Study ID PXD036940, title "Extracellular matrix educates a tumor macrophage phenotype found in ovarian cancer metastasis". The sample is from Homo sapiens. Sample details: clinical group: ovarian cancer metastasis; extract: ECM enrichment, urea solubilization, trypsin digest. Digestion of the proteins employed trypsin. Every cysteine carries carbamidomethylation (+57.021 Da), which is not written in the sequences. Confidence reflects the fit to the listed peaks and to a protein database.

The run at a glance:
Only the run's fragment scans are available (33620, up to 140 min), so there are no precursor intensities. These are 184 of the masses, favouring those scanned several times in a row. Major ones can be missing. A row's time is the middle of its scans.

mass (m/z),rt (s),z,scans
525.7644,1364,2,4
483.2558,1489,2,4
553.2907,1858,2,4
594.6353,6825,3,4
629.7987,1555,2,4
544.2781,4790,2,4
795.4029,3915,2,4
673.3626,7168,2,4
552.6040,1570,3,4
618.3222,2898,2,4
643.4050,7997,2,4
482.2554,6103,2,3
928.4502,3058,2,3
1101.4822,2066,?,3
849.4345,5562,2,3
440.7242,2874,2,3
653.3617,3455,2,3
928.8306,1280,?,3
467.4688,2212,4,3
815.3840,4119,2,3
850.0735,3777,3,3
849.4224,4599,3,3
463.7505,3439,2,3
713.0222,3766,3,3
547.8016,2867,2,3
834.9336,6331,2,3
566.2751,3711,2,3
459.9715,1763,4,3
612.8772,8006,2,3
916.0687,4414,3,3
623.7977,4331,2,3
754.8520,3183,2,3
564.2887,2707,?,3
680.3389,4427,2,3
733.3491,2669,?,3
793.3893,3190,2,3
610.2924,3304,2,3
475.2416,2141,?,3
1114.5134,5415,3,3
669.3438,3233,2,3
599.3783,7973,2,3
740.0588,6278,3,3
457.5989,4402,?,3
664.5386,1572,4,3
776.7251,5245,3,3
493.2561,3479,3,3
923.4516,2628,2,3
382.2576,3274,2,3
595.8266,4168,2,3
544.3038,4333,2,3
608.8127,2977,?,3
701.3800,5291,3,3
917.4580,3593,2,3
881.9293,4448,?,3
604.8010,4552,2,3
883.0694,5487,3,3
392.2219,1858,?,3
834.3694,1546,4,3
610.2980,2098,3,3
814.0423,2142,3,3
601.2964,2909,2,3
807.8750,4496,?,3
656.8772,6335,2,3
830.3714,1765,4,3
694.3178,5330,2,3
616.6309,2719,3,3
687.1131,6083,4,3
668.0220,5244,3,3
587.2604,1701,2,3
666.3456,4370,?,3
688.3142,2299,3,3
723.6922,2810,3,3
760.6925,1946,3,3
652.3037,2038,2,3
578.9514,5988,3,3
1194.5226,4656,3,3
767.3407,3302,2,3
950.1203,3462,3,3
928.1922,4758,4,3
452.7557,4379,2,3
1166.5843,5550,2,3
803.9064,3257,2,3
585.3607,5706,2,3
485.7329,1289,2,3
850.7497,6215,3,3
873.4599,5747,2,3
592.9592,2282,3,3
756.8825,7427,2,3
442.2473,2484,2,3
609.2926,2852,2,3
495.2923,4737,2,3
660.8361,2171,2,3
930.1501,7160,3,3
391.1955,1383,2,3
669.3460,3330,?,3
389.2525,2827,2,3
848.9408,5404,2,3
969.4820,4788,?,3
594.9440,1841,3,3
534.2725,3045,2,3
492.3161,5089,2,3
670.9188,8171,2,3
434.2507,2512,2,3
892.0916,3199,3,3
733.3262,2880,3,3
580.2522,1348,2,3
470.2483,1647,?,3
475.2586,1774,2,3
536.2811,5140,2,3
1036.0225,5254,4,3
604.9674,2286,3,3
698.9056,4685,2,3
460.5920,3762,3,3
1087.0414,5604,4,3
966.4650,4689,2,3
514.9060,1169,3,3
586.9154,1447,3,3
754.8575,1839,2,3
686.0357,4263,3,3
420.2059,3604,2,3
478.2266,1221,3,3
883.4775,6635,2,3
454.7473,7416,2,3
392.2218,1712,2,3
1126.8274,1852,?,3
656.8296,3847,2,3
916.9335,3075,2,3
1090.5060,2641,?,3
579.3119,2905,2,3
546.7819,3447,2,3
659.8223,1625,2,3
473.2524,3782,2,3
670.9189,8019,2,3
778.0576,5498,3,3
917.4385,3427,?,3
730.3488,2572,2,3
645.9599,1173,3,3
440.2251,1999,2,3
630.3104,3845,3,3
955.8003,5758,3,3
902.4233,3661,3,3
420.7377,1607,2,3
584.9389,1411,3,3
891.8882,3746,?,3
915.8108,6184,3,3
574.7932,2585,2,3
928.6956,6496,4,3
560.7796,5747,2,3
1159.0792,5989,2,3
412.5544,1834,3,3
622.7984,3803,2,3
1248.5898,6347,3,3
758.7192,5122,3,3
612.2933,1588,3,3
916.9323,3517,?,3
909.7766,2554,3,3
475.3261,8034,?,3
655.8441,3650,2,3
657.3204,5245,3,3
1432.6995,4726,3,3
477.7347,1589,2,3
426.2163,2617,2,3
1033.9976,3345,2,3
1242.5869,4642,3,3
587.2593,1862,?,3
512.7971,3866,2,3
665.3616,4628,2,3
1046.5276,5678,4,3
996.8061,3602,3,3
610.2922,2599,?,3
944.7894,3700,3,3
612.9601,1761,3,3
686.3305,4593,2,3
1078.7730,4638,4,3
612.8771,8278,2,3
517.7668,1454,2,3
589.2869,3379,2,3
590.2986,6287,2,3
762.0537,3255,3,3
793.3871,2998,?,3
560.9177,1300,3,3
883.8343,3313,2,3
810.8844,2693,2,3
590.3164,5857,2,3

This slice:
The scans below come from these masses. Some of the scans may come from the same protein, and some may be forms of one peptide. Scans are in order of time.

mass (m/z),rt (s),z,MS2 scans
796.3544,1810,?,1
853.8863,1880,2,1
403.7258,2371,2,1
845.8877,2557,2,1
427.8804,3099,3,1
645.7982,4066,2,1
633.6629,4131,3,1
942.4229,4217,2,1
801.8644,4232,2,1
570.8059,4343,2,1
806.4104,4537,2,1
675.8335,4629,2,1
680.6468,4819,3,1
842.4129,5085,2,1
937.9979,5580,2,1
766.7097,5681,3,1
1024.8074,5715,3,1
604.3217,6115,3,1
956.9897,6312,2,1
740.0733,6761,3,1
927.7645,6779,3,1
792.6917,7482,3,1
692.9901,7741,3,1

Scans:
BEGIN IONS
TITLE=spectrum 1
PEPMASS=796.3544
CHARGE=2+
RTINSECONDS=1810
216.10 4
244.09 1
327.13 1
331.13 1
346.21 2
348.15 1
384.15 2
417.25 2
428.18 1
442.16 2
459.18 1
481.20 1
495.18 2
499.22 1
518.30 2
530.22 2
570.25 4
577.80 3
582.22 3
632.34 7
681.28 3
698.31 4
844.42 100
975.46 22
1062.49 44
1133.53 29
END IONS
Assignments: {"346.21": "y3 +AQK", "417.25": "y4 +A", "518.30": "y5 +T", "632.34": "y6 +N", "844.42": "y8 +PD", "975.46": "y9 +M", "1062.49": "y10 +S", "1133.53": "y11 +A", "216.10": "b2 +NT", "331.13": "b3 +D", "459.18": "b4 +Q", "530.22": "b5 +A", "442.16": "b4-NH3", "244.09": "internal DQ", "327.13": "internal PDN", "428.18": "internal PDNT", "499.22": "internal PDNTA", "570.25": "internal PDNTAA"}
Likeliest peptide: NTDQASMPDNTAAQK
How sure: high
Other candidates: none found

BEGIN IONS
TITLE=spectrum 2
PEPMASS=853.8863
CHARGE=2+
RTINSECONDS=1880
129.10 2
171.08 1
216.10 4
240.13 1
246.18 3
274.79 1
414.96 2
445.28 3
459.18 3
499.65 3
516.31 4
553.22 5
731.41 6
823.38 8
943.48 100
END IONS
Assignments: {"246.18": "y2 +KV", "445.28": "y4 +AQ", "516.31": "y5 +A", "731.41": "y7 +NT", "943.48": "y9 +PD", "216.10": "b2 +NT", "459.18": "b4 +DQ"}
Likeliest peptide: NTDQASM[+15.9949]PDNTAAQKV
How sure: fairly high
Other candidates: none found

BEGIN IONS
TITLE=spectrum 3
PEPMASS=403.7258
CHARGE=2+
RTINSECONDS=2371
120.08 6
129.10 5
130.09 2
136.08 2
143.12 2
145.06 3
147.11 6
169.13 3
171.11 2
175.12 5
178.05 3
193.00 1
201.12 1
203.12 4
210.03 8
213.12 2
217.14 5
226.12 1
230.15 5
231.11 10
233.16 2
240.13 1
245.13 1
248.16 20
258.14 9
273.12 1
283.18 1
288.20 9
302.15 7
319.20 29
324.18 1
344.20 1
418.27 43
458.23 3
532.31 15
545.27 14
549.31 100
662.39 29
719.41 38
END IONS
Assignments: {"147.11": "y1 +K", "248.16": "y2 +T", "319.20": "y3 +A", "418.27": "y4 +V", "549.31": "y5 +M", "662.39": "y6 +L", "719.41": "y7 +G", "145.06": "b2 +SG", "258.14": "b3 +L", "129.10": "y1-H2O", "130.09": "y1-NH3", "201.12": "y4-NH3 2+", "240.13": "b3-H2O", "230.15": "a3", "143.12": "internal GL-CO", "171.11": "internal GL", "203.12": "internal MV-CO", "217.14": "internal LM-CO", "231.11": "internal MV", "245.13": "internal LM", "302.15": "internal GLM", "344.20": "internal LMV"}
Likeliest peptide: SGLMVATK
How sure: high
Other candidates: none found

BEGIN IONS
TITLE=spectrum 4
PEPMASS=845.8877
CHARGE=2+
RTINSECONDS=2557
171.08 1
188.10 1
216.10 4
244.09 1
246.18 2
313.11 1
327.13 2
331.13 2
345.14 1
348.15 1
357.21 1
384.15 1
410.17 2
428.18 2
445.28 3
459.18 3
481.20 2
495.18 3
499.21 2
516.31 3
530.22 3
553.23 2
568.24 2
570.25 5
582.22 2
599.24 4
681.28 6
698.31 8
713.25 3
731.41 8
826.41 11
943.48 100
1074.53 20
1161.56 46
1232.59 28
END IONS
Relative to scan 2, the neutral mass is about 16.00 Da lighter. Shared peaks include that scan's b2, b4, y2, y4, y5, y7 and y9.
Assignments: {"246.18": "y2 +KV", "445.28": "y4 +AQ", "516.31": "y5 +A", "731.41": "y7 +NT", "943.48": "y9 +PD", "1074.53": "y10 +M", "1161.56": "y11 +S", "1232.59": "y12 +A", "216.10": "b2 +NT", "331.13": "b3 +D", "459.18": "b4 +Q", "530.22": "b5 +A", "357.21": "y3-NH3", "313.11": "b3-H2O", "599.24": "b6-H2O", "188.10": "a2", "244.09": "internal DQ", "327.13": "internal PDN", "345.14": "internal TDQ", "428.18": "internal PDNT", "499.21": "internal PDNTA", "570.25": "internal PDNTAA"}
Likeliest peptide: NTDQASMPDNTAAQKV
How sure: high
Other candidates: none found

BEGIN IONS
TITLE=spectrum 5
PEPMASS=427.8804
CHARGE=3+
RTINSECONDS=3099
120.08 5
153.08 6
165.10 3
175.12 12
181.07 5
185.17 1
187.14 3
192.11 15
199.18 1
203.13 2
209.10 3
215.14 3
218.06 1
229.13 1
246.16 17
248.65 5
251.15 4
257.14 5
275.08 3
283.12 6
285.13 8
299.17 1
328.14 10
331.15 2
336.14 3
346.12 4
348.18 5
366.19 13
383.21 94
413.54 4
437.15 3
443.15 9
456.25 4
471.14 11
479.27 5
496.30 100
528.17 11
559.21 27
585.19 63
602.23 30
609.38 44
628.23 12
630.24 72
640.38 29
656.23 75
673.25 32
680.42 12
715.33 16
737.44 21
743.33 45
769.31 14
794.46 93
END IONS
Assignments: {"175.12": "y1 +R", "246.16": "y2 +A", "383.21": "y3 +H", "192.11": "y3 2+", "496.30": "y4 +I", "248.65": "y4 2+", "609.38": "y5 +L", "680.42": "y6 +A", "737.44": "y7 +G", "794.46": "y8 +G", "181.07": "b1 +[+43.0058]-H", "328.14": "b2 +F", "673.25": "b6", "229.13": "y2-NH3", "366.19": "y3-NH3", "479.27": "y4-NH3", "153.08": "a1", "209.10": "internal HA", "218.06": "internal CG", "251.15": "internal IH", "275.08": "internal CGG", "299.17": "internal GGAL", "346.12": "internal CGGA", "120.08": "imm. F"}
Likeliest peptide: [+43.0058]-HFCGGALIHAR
How sure: fairly high
Other candidates: none found

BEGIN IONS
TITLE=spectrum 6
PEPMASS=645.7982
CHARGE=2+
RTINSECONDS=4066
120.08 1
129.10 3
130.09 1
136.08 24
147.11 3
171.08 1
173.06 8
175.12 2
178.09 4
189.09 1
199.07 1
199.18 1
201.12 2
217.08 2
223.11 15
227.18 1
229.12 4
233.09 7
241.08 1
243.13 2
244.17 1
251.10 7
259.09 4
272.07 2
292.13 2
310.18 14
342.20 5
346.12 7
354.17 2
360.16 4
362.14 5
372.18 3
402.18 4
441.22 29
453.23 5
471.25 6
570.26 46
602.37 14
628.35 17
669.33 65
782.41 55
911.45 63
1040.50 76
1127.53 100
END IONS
Assignments: {"147.11": "y1 +K", "310.18": "y2 +Y", "441.22": "y3 +M", "570.26": "y4 +E", "669.33": "y5 +V", "782.41": "y6 +I", "911.45": "y7 +E", "1040.50": "y8 +E", "1127.53": "y9 +S", "251.10": "b2 +YS", "129.10": "y1-H2O", "130.09": "y1-NH3", "233.09": "b2-H2O", "362.14": "b3-H2O", "223.11": "a2", "189.09": "internal SE-CO", "199.07": "internal SE-H2O", "201.12": "internal VE-CO", "217.08": "internal SE", "229.12": "internal VE", "241.08": "internal EE-H2O", "243.13": "internal EI", "259.09": "internal EE", "342.20": "internal EIV", "346.12": "internal SEE", "354.17": "internal EEI-H2O", "360.16": "internal VEM", "372.18": "internal EEI", "471.25": "internal EEIV", "136.08": "imm. Y"}
Likeliest peptide: YSEEIVEMYK
How sure: high
Other candidates: none found

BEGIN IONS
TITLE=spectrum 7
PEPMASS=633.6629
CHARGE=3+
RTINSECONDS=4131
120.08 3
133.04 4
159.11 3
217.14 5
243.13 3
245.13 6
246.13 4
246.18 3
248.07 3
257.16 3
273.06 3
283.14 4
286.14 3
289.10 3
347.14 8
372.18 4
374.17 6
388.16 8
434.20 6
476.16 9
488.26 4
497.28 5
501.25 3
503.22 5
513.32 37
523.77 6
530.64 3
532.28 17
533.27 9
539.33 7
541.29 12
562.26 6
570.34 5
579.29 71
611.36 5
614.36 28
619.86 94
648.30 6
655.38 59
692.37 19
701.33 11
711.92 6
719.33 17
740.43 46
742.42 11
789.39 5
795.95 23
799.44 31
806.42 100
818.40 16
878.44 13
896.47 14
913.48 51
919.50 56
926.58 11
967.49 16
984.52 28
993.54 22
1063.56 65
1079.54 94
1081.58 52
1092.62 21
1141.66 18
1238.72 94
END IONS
Assignments: {"513.32": "y4", "257.16": "y4 2+", "614.36": "y5 +T", "742.42": "y6 +Q", "799.44": "y7 +G", "913.48": "y8 +N", "984.52": "y9 +A", "1081.58": "y10 +P", "541.29": "y10 2+", "434.20": "b4", "533.27": "b5 +V", "648.30": "b6 +D", "719.33": "b7 +A", "818.40": "b8 +V", "967.49": "y9-NH3", "1063.56": "y10-H2O", "532.28": "y10-H2O 2+", "701.33": "b7-H2O", "283.14": "internal PAN", "286.14": "internal VDA", "120.08": "imm. F"}
Likeliest peptide: TGFQVDAVPANGQTPIQR
How sure: high
Other candidates: none found

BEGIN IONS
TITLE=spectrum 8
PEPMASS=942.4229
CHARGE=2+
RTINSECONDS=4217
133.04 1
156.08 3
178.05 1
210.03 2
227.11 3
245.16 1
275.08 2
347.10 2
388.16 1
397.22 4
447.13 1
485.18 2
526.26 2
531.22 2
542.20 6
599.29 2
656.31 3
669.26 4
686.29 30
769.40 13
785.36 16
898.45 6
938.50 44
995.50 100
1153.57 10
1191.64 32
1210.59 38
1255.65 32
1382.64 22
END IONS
Assignments: {"156.08": "y1 +H", "227.11": "y2 +A", "397.22": "y4 +GL", "526.26": "y5 +E", "686.29": "y6 +C", "785.36": "y7 +V", "898.45": "y8 +L", "995.50": "y9 +P", "1153.57": "y11 +GT", "1210.59": "y12 +G", "1382.64": "y14 +GD", "388.16": "b4", "485.18": "b5-NH3", "542.20": "b6-NH3", "275.08": "internal CN", "347.10": "internal CEG", "447.13": "internal CNGD", "599.29": "internal PLVCE", "656.31": "internal PLVCEG", "133.04": "imm. C(cam)"}
Likeliest peptide: GGICNGDGGTPLVCEGLAH
How sure: high
Other candidates: none found

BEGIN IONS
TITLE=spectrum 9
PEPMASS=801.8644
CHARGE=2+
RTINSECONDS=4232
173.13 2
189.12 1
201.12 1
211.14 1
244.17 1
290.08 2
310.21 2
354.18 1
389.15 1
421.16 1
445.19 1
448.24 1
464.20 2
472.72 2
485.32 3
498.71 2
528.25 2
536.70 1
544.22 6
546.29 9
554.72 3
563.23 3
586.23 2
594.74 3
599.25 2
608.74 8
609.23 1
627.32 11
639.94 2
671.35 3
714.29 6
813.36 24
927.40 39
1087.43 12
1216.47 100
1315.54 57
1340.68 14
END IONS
Assignments: {"189.12": "y2 +AV", "599.25": "b5", "714.29": "b6 +D", "813.36": "b7 +V", "927.40": "b8 +N", "464.20": "b8 2+", "1087.43": "b9 +C", "544.22": "b9 2+", "1216.47": "b10 +E", "608.74": "b10 2+", "1315.54": "b11 +V", "290.08": "internal CE", "389.15": "internal CEV"}
Likeliest peptide: ANEFHDVNCEVVAV
How sure: high
Other candidates: none found

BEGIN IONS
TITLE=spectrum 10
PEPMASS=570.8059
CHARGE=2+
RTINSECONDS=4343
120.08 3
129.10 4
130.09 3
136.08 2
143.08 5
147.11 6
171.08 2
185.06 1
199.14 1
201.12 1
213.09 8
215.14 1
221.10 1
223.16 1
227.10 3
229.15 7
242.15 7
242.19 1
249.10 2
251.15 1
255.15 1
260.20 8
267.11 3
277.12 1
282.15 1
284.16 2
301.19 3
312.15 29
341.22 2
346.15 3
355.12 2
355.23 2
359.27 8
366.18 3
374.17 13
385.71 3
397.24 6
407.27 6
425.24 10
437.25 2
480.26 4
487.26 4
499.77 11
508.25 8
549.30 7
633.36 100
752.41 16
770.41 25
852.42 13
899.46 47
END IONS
Assignments: {"147.11": "y1 +K", "260.20": "y2 +L", "407.27": "y3 +F", "633.36": "y5 +PE", "770.41": "y6 +H", "385.71": "y6 2+", "899.46": "y7 +E", "499.77": "y8 2+ +V", "143.08": "b1 +[+43.0058]-V", "242.15": "b2 +V", "508.25": "b4 +EH", "129.10": "y1-H2O", "130.09": "y1-NH3", "242.19": "y2-H2O", "752.41": "y6-H2O", "480.26": "a4", "227.10": "internal PE", "249.10": "internal EH-H2O", "267.11": "internal EH", "277.12": "internal EF", "366.18": "internal VEH", "374.17": "internal PEF", "487.26": "internal PEFL", "120.08": "imm. F"}
Likeliest peptide: [+43.0058]-VVEHPEFLK
How sure: fairly high
Other candidates: none found

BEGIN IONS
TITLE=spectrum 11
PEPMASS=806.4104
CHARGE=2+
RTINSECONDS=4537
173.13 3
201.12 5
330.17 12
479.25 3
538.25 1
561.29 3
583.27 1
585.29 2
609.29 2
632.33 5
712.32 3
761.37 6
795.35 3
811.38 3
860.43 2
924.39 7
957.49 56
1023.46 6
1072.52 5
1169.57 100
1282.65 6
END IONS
Assignments: {"561.29": "y5", "632.33": "y6 +A", "761.37": "y7 +E", "860.43": "y8 +V", "957.49": "y9 +P", "479.25": "y9 2+", "1072.52": "y10 +D", "1169.57": "y11 +P", "585.29": "y11 2+", "1282.65": "y12 +I", "201.12": "b2 +TV", "330.17": "b3 +E", "173.13": "a2", "538.25": "internal PDPVE", "583.27": "internal PVEAGE", "609.29": "internal PDPVEA"}
Likeliest peptide: TVEIPDPVEAGEEVK
How sure: high
Other candidates: none found

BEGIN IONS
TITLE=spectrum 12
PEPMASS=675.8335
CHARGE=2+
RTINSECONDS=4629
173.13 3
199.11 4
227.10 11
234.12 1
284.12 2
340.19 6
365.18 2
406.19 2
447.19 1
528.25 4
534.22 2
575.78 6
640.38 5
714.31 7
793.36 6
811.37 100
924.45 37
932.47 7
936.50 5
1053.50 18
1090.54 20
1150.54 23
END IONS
Assignments: {"365.18": "y3 +SMK", "528.25": "y4 +Y", "714.31": "y6 +GE", "811.37": "y7 +P", "406.19": "y7 2+", "924.45": "y8 +L", "1053.50": "y9 +E", "1150.54": "y10 +P", "575.78": "y10 2+", "793.36": "y7-H2O", "173.13": "a2", "199.11": "internal PE-CO", "227.10": "internal PE", "284.12": "internal PGE", "340.19": "internal LPE", "447.19": "internal PGEY", "534.22": "internal PGEYS"}
Likeliest peptide: SLPELPGEYSMK
How sure: high
Other candidates: none found

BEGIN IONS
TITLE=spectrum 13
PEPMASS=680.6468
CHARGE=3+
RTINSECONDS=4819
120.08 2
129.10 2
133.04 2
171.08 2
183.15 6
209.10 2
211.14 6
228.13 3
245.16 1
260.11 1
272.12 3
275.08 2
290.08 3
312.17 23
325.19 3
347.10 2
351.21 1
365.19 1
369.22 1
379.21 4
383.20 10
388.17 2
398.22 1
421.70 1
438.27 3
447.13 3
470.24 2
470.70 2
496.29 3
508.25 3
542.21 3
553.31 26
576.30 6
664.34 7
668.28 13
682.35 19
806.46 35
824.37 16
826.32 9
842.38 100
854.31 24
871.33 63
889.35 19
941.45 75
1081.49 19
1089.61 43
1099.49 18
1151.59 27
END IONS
Compared with scan 8, this peptide measures about 156.09 Da heavier. Shared peaks include scan 8's b4. Moved by the same mass: that scan's y1 to 312.17 (y3 here), y2 to 383.20 (y4 here), y4 to 553.31 (y6 here), y5 to 682.35 (y7 here), y6 to 842.38 (y8 here).
Assignments: {"312.17": "y3 +HGV", "383.20": "y4 +A", "496.29": "y5 +L", "553.31": "y6 +G", "682.35": "y7 +E", "842.38": "y8 +C", "421.70": "y8 2+", "941.45": "y9 +V", "1151.59": "y11 +PL", "576.30": "y11 2+", "228.13": "b3 +GGI", "388.17": "b4 +C", "889.35": "b10", "1099.49": "b12 +PL", "365.19": "y4-H2O", "664.34": "y7-H2O", "824.37": "y8-H2O", "542.21": "b6-NH3", "871.33": "b10-H2O", "1081.49": "b12-H2O", "183.15": "internal PL-CO", "209.10": "internal AH", "211.14": "internal PL", "260.11": "internal VC", "275.08": "internal CN", "290.08": "internal CE", "347.10": "internal CEG", "369.22": "internal GTPL", "379.21": "internal GLAH", "447.13": "internal CNGD", "470.24": "internal PLVC", "133.04": "imm. C(cam)"}
Likeliest peptide: GGICNGDGGTPLVCEGLAHGV
How sure: high
Other candidates: none found

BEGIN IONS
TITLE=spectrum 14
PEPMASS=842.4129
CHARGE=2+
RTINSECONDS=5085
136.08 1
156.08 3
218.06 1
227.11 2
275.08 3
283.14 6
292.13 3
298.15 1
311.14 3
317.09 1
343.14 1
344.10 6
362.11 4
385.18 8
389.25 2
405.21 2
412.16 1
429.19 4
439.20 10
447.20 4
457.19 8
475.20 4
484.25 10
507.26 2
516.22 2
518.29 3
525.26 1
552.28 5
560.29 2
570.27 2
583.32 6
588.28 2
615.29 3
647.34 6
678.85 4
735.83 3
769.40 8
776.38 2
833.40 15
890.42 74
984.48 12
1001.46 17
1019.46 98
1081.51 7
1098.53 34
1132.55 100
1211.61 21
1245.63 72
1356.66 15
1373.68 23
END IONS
Assignments: {"389.25": "y3 +TLR", "518.29": "y4 +E", "647.34": "y5 +E", "776.38": "y6 +E", "833.40": "y7 +G", "890.42": "y8 +G", "1019.46": "y9 +E", "1132.55": "y10 +L", "1245.63": "y11 +L", "311.14": "b2 +FY", "439.20": "b3 +Q", "552.28": "b4 +L", "1001.46": "y9-H2O", "1356.66": "y12-NH3", "283.14": "a2", "292.13": "internal YQ", "405.21": "internal YQL", "136.08": "imm. Y"}
Likeliest peptide: FYQLLEGGEEETLR
How sure: high
Other candidates: none found

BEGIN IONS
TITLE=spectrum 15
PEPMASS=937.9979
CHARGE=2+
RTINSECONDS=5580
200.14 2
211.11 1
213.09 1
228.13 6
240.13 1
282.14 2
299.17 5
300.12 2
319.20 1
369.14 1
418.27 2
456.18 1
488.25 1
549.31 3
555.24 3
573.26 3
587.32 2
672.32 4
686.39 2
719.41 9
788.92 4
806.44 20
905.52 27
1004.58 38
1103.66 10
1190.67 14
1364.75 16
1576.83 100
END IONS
Against scan 3, this peptide measures about 1068.54 Da heavier. Shared peaks include that scan's y3, y4, y5 and y7.
Assignments: {"319.20": "y3 +ATK", "418.27": "y4 +V", "549.31": "y5 +M", "719.41": "y7 +GL", "806.44": "y8 +S", "905.52": "y9 +V", "1004.58": "y10 +V", "1103.66": "y11 +V", "1190.67": "y12 +S", "1364.75": "y14 +SS", "1576.83": "y16 +PD", "788.92": "y16 2+", "228.13": "b2 +NL", "299.17": "b3 +A", "211.11": "b2-NH3", "282.14": "b3-NH3", "200.14": "a2", "213.09": "internal PD", "300.12": "internal PDS", "573.26": "internal PDSSSV"}
Likeliest peptide: NLAPDSSSVVVSGLMVATK
How sure: high
Other candidates: none found

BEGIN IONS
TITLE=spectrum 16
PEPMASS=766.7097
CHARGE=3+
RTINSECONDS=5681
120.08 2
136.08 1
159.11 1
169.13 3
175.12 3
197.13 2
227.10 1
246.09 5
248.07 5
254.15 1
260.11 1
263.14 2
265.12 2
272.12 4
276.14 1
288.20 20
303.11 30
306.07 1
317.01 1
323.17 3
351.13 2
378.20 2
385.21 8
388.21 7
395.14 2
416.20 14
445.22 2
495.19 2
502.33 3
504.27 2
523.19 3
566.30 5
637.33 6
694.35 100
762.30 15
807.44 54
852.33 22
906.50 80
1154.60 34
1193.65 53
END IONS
Assignments: {"175.12": "y1 +R", "288.20": "y2 +L", "566.30": "y4 +YD", "637.33": "y5 +A", "694.35": "y6 +G", "807.44": "y7 +L", "906.50": "y8 +V", "1193.65": "y11 +STV", "248.07": "b2 +SC", "395.14": "b3 +F", "523.19": "b4 +Q", "852.33": "b7 +SQN", "254.15": "internal PGV", "276.14": "internal FQ", "120.08": "imm. F", "136.08": "imm. Y"}
Likeliest peptide: SCFQSQNPGVSTVVLGAYDLR
How sure: high
Other candidates: none found

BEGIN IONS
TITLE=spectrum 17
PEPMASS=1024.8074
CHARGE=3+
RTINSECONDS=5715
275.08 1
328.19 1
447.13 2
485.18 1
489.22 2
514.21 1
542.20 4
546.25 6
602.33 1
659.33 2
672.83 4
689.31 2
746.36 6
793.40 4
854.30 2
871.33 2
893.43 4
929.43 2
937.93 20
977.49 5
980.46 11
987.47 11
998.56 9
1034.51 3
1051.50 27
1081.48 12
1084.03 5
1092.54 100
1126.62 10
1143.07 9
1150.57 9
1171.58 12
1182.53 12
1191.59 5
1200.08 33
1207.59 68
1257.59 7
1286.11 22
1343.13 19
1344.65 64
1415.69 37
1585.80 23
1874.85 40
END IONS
Relative to scan 13, the neutral mass is about 1032.48 Da heavier. Moved by the same mass, divided by the ion's charge: scan 13's y3 to 1344.65 (y13 here), y4 to 1415.69 (y14 here), y6 to 1585.80 (y16 here), y8 to 1874.85 (y18 here), y8 2+ to 937.93 (y18 2+ here).
Assignments: {"489.22": "y4", "546.25": "y5 +G", "659.33": "y6 +L", "746.36": "y7 +S", "893.43": "y8 +F", "980.46": "y9 +S", "1051.50": "y10 +A", "1150.57": "y11 +V", "1207.59": "y12 +G", "1344.65": "y13 +H", "672.83": "y13 2+", "1415.69": "y14 +A", "1585.80": "y16 +GL", "793.40": "y16 2+", "1874.85": "y18 +CE", "937.93": "y18 2+", "987.47": "y19 2+ +V", "1092.54": "y21 2+ +PL", "1143.07": "y22 2+ +T", "1171.58": "y23 2+ +G", "1200.08": "y24 2+ +G", "1257.59": "y25 2+ +D", "1286.11": "y26 2+ +G", "1343.13": "y27 2+ +N", "929.43": "y18-NH3 2+", "1084.03": "y21-NH3 2+", "485.18": "b5-NH3", "542.20": "b6-NH3", "871.33": "b10-H2O", "1081.48": "b12-H2O", "275.08": "internal CN", "447.13": "internal CNGD"}
Likeliest peptide: GGICNGDGGTPLVCEGLAHGVASFSLGPCGR
How sure: high
Other candidates: none found

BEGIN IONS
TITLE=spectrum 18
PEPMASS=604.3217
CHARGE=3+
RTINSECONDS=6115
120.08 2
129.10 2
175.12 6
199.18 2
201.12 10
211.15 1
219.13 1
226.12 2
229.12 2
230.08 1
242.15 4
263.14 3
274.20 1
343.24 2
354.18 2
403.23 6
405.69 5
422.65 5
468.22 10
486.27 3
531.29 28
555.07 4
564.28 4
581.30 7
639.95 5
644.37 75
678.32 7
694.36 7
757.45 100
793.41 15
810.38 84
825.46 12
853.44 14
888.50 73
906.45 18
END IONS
Assignments: {"175.12": "y1 +R", "403.23": "y3 +LD", "531.29": "y4 +Q", "644.37": "y5 +L", "757.45": "y6 +L", "888.50": "y7 +M", "226.12": "b2 +PQ", "354.18": "b3 +Q", "468.22": "b4 +N", "581.30": "b5 +L", "810.38": "b7 +ND", "564.28": "b5-NH3", "678.32": "b6-NH3", "201.12": "internal DL-CO", "229.12": "internal DL", "230.08": "internal ND", "242.15": "internal LQ"}
Likeliest peptide: PQQNLNDLMLLQLDR
How sure: high
Other candidates: none found

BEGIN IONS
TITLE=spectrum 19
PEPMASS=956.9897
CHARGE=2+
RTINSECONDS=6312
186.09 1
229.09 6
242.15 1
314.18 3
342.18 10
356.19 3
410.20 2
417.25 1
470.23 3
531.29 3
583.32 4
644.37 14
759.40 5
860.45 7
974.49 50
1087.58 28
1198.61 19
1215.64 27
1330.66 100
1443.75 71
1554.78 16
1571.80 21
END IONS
Assignments: {"417.25": "y3 +LER", "531.29": "y4 +N", "644.37": "y5 +L", "759.40": "y6 +D", "860.45": "y7 +T", "974.49": "y8 +N", "1087.58": "y9 +I", "1215.64": "y10 +Q", "1330.66": "y11 +D", "1443.75": "y12 +I", "1571.80": "y13 +Q", "229.09": "b2 +[+43.0058]-AN", "342.18": "b3 +L", "470.23": "b4 +Q", "583.32": "b5 +I", "1198.61": "y10-NH3", "1554.78": "y13-NH3", "314.18": "a3", "242.15": "internal LQ", "356.19": "internal NLQ"}
Likeliest peptide: [+43.0058]-ANLQIDQINTDLNLER
How sure: medium
Other candidates: none found

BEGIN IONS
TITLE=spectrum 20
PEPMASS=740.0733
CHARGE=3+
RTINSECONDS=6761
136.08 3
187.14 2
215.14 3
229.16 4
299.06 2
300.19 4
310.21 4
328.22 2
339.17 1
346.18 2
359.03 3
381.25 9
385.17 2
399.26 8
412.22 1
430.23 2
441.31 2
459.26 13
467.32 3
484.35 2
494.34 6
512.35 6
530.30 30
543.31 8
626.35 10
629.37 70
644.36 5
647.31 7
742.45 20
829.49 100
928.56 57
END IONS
Assignments: {"346.18": "y3 +NGR", "459.26": "y4 +L", "530.30": "y5 +A", "629.37": "y6 +V", "742.45": "y7 +I", "829.49": "y8 +S", "928.56": "y9 +V", "215.14": "b2 +TL", "430.23": "b4 +TN", "543.31": "b5 +L", "644.36": "b6 +T", "412.22": "b4-H2O", "626.35": "b6-H2O", "187.14": "a2", "300.19": "internal VSI", "385.17": "internal PGTE", "399.26": "internal VVSI", "136.08": "imm. Y"}
Likeliest peptide: TLTNLTPGTEYVVSIVALNGR
How sure: high
Other candidates: none found

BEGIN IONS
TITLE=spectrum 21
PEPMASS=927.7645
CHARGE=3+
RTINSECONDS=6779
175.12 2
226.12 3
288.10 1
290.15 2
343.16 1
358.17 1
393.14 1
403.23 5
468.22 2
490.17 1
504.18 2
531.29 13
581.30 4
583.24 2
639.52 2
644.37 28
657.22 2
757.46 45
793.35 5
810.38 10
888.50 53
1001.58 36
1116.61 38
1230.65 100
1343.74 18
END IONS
Compared with scan 18, this peptide measures about 970.33 Da heavier. Recurring here: that scan's y1, y3, y4, y5, y6 and y7.
Assignments: {"175.12": "y1 +R", "290.15": "y2 +D", "403.23": "y3 +L", "531.29": "y4 +Q", "644.37": "y5 +L", "757.46": "y6 +L", "888.50": "y7 +M", "1001.58": "y8 +L", "1116.61": "y9 +D", "1230.65": "y10 +N", "1343.74": "y11 +L", "393.14": "b4", "288.10": "b3-H2O", "504.18": "b5-H2O", "226.12": "internal PQ", "343.16": "internal LND", "468.22": "internal PQQN", "581.30": "internal PQQNL"}
Likeliest peptide: SSMSENGYDPQQNLNDLMLLQLDR
How sure: high
Other candidates: none found

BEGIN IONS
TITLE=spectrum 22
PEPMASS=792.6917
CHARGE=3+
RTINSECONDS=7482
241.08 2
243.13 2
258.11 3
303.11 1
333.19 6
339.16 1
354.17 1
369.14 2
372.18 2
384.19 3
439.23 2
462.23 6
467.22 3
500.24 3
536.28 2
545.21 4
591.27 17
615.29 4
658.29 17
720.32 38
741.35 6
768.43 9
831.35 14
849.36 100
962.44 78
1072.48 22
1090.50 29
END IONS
Assignments: {"333.19": "y3 +SAR", "462.23": "y4 +E", "591.27": "y5 +E", "720.32": "y6 +E", "849.36": "y7 +E", "962.44": "y8 +L", "1090.50": "y9 +Q", "303.11": "b2 +[+43.0058]-MQ", "545.21": "b4 +QN", "658.29": "b5 +I", "831.35": "y7-H2O", "1072.48": "y9-H2O", "243.13": "internal EL", "258.11": "internal QE", "372.18": "internal ELE", "500.24": "internal QELE"}
Likeliest peptide: [+43.0058]-MQQNIQELEEQLEEEESAR
How sure: fairly high
Other candidates: none found

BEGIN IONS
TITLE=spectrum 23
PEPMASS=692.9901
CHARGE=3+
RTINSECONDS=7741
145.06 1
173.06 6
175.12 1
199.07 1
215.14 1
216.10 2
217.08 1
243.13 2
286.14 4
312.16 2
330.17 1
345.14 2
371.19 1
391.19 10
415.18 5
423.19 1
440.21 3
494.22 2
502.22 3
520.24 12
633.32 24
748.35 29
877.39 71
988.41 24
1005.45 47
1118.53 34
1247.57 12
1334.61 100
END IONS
Assignments: {"175.12": "y1 +R", "391.19": "y3 +SE", "520.24": "y4 +E", "633.32": "y5 +L", "748.35": "y6 +D", "877.39": "y7 +E", "1005.45": "y8 +Q", "1118.53": "y9 +L", "1247.57": "y10 +E", "1334.61": "y11 +S", "173.06": "b1 +[+43.0058]-E", "286.14": "b2 +L", "415.18": "b3 +E", "494.22": "y8-H2O 2+", "145.06": "a1", "199.07": "internal ES-H2O", "215.14": "internal LE-CO", "216.10": "internal SQ", "217.08": "internal ES", "243.13": "internal LE", "312.16": "internal LES-H2O", "330.17": "internal LES", "345.14": "internal ESQ", "371.19": "internal ELQ"}
Likeliest peptide: [+43.0058]-ELESQISELQEDLESER
How sure: fairly high
Other candidates: none found

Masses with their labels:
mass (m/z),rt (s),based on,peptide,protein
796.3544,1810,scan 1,NTDQASMPDNTAAQK,MYH9 (or a close relative)
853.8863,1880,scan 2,NTDQASM[+15.9949]PDNTAAQKV,MYH9 (or a close relative)
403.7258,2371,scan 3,SGLMVATK,FN1
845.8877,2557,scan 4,NTDQASMPDNTAAQKV,MYH9 (or a close relative)
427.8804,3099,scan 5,[+43.0058]-HFCGGALIHAR,AZU1
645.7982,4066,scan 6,YSEEIVEMYK,MYH9
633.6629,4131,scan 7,TGFQVDAVPANGQTPIQR,FN1
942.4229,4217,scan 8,GGICNGDGGTPLVCEGLAH,AZU1
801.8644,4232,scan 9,ANEFHDVNCEVVAV,PRDX3
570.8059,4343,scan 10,[+43.0058]-VVEHPEFLK,GSN
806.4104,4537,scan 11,TVEIPDPVEAGEEVK,TGM2
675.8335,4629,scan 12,SLPELPGEYSMK,A2M
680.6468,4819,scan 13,GGICNGDGGTPLVCEGLAHGV,AZU1
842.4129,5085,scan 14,FYQLLEGGEEETLR,MYO1C
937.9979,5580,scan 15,NLAPDSSSVVVSGLMVATK,FN1
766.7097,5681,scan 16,SCFQSQNPGVSTVVLGAYDLR,AZU1
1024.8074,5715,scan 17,GGICNGDGGTPLVCEGLAHGVASFSLGPCGR,AZU1
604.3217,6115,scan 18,PQQNLNDLMLLQLDR,AZU1
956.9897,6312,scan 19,[+43.0058]-ANLQIDQINTDLNLER (uncertain),"MYH9, if the peptide is right"
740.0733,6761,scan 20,TLTNLTPGTEYVVSIVALNGR,FN1
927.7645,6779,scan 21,SSMSENGYDPQQNLNDLMLLQLDR,AZU1
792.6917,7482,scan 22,[+43.0058]-MQQNIQELEEQLEEEESAR,MYH9
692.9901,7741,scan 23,[+43.0058]-ELESQISELQEDLESER,MYH9

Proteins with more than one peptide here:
- Scans 1, 2, 4, 6, 22 and 23: 5 peptides of Myosin-9 (MYH9, P35579). These scans cover residues 130-139, 359-374, 941-959 and 1108-1124 of its 1960 residues. 2 of the peptides could also come from a close relative. Scan 19 may belong here too.
- Scans 3, 7, 15 and 20: 4 peptides of Fibronectin (FN1, P02751). These scans cover residues 1505-1525, 1860-1878 and 1933-1950 of its 2477 residues.
- Scans 5, 8, 13, 16, 17, 18 and 21: 7 peptides of Azurocidin (AZU1, P20160). These scans cover residues 50-60, 67-87, 100-123 and 194-224 of its 251 residues.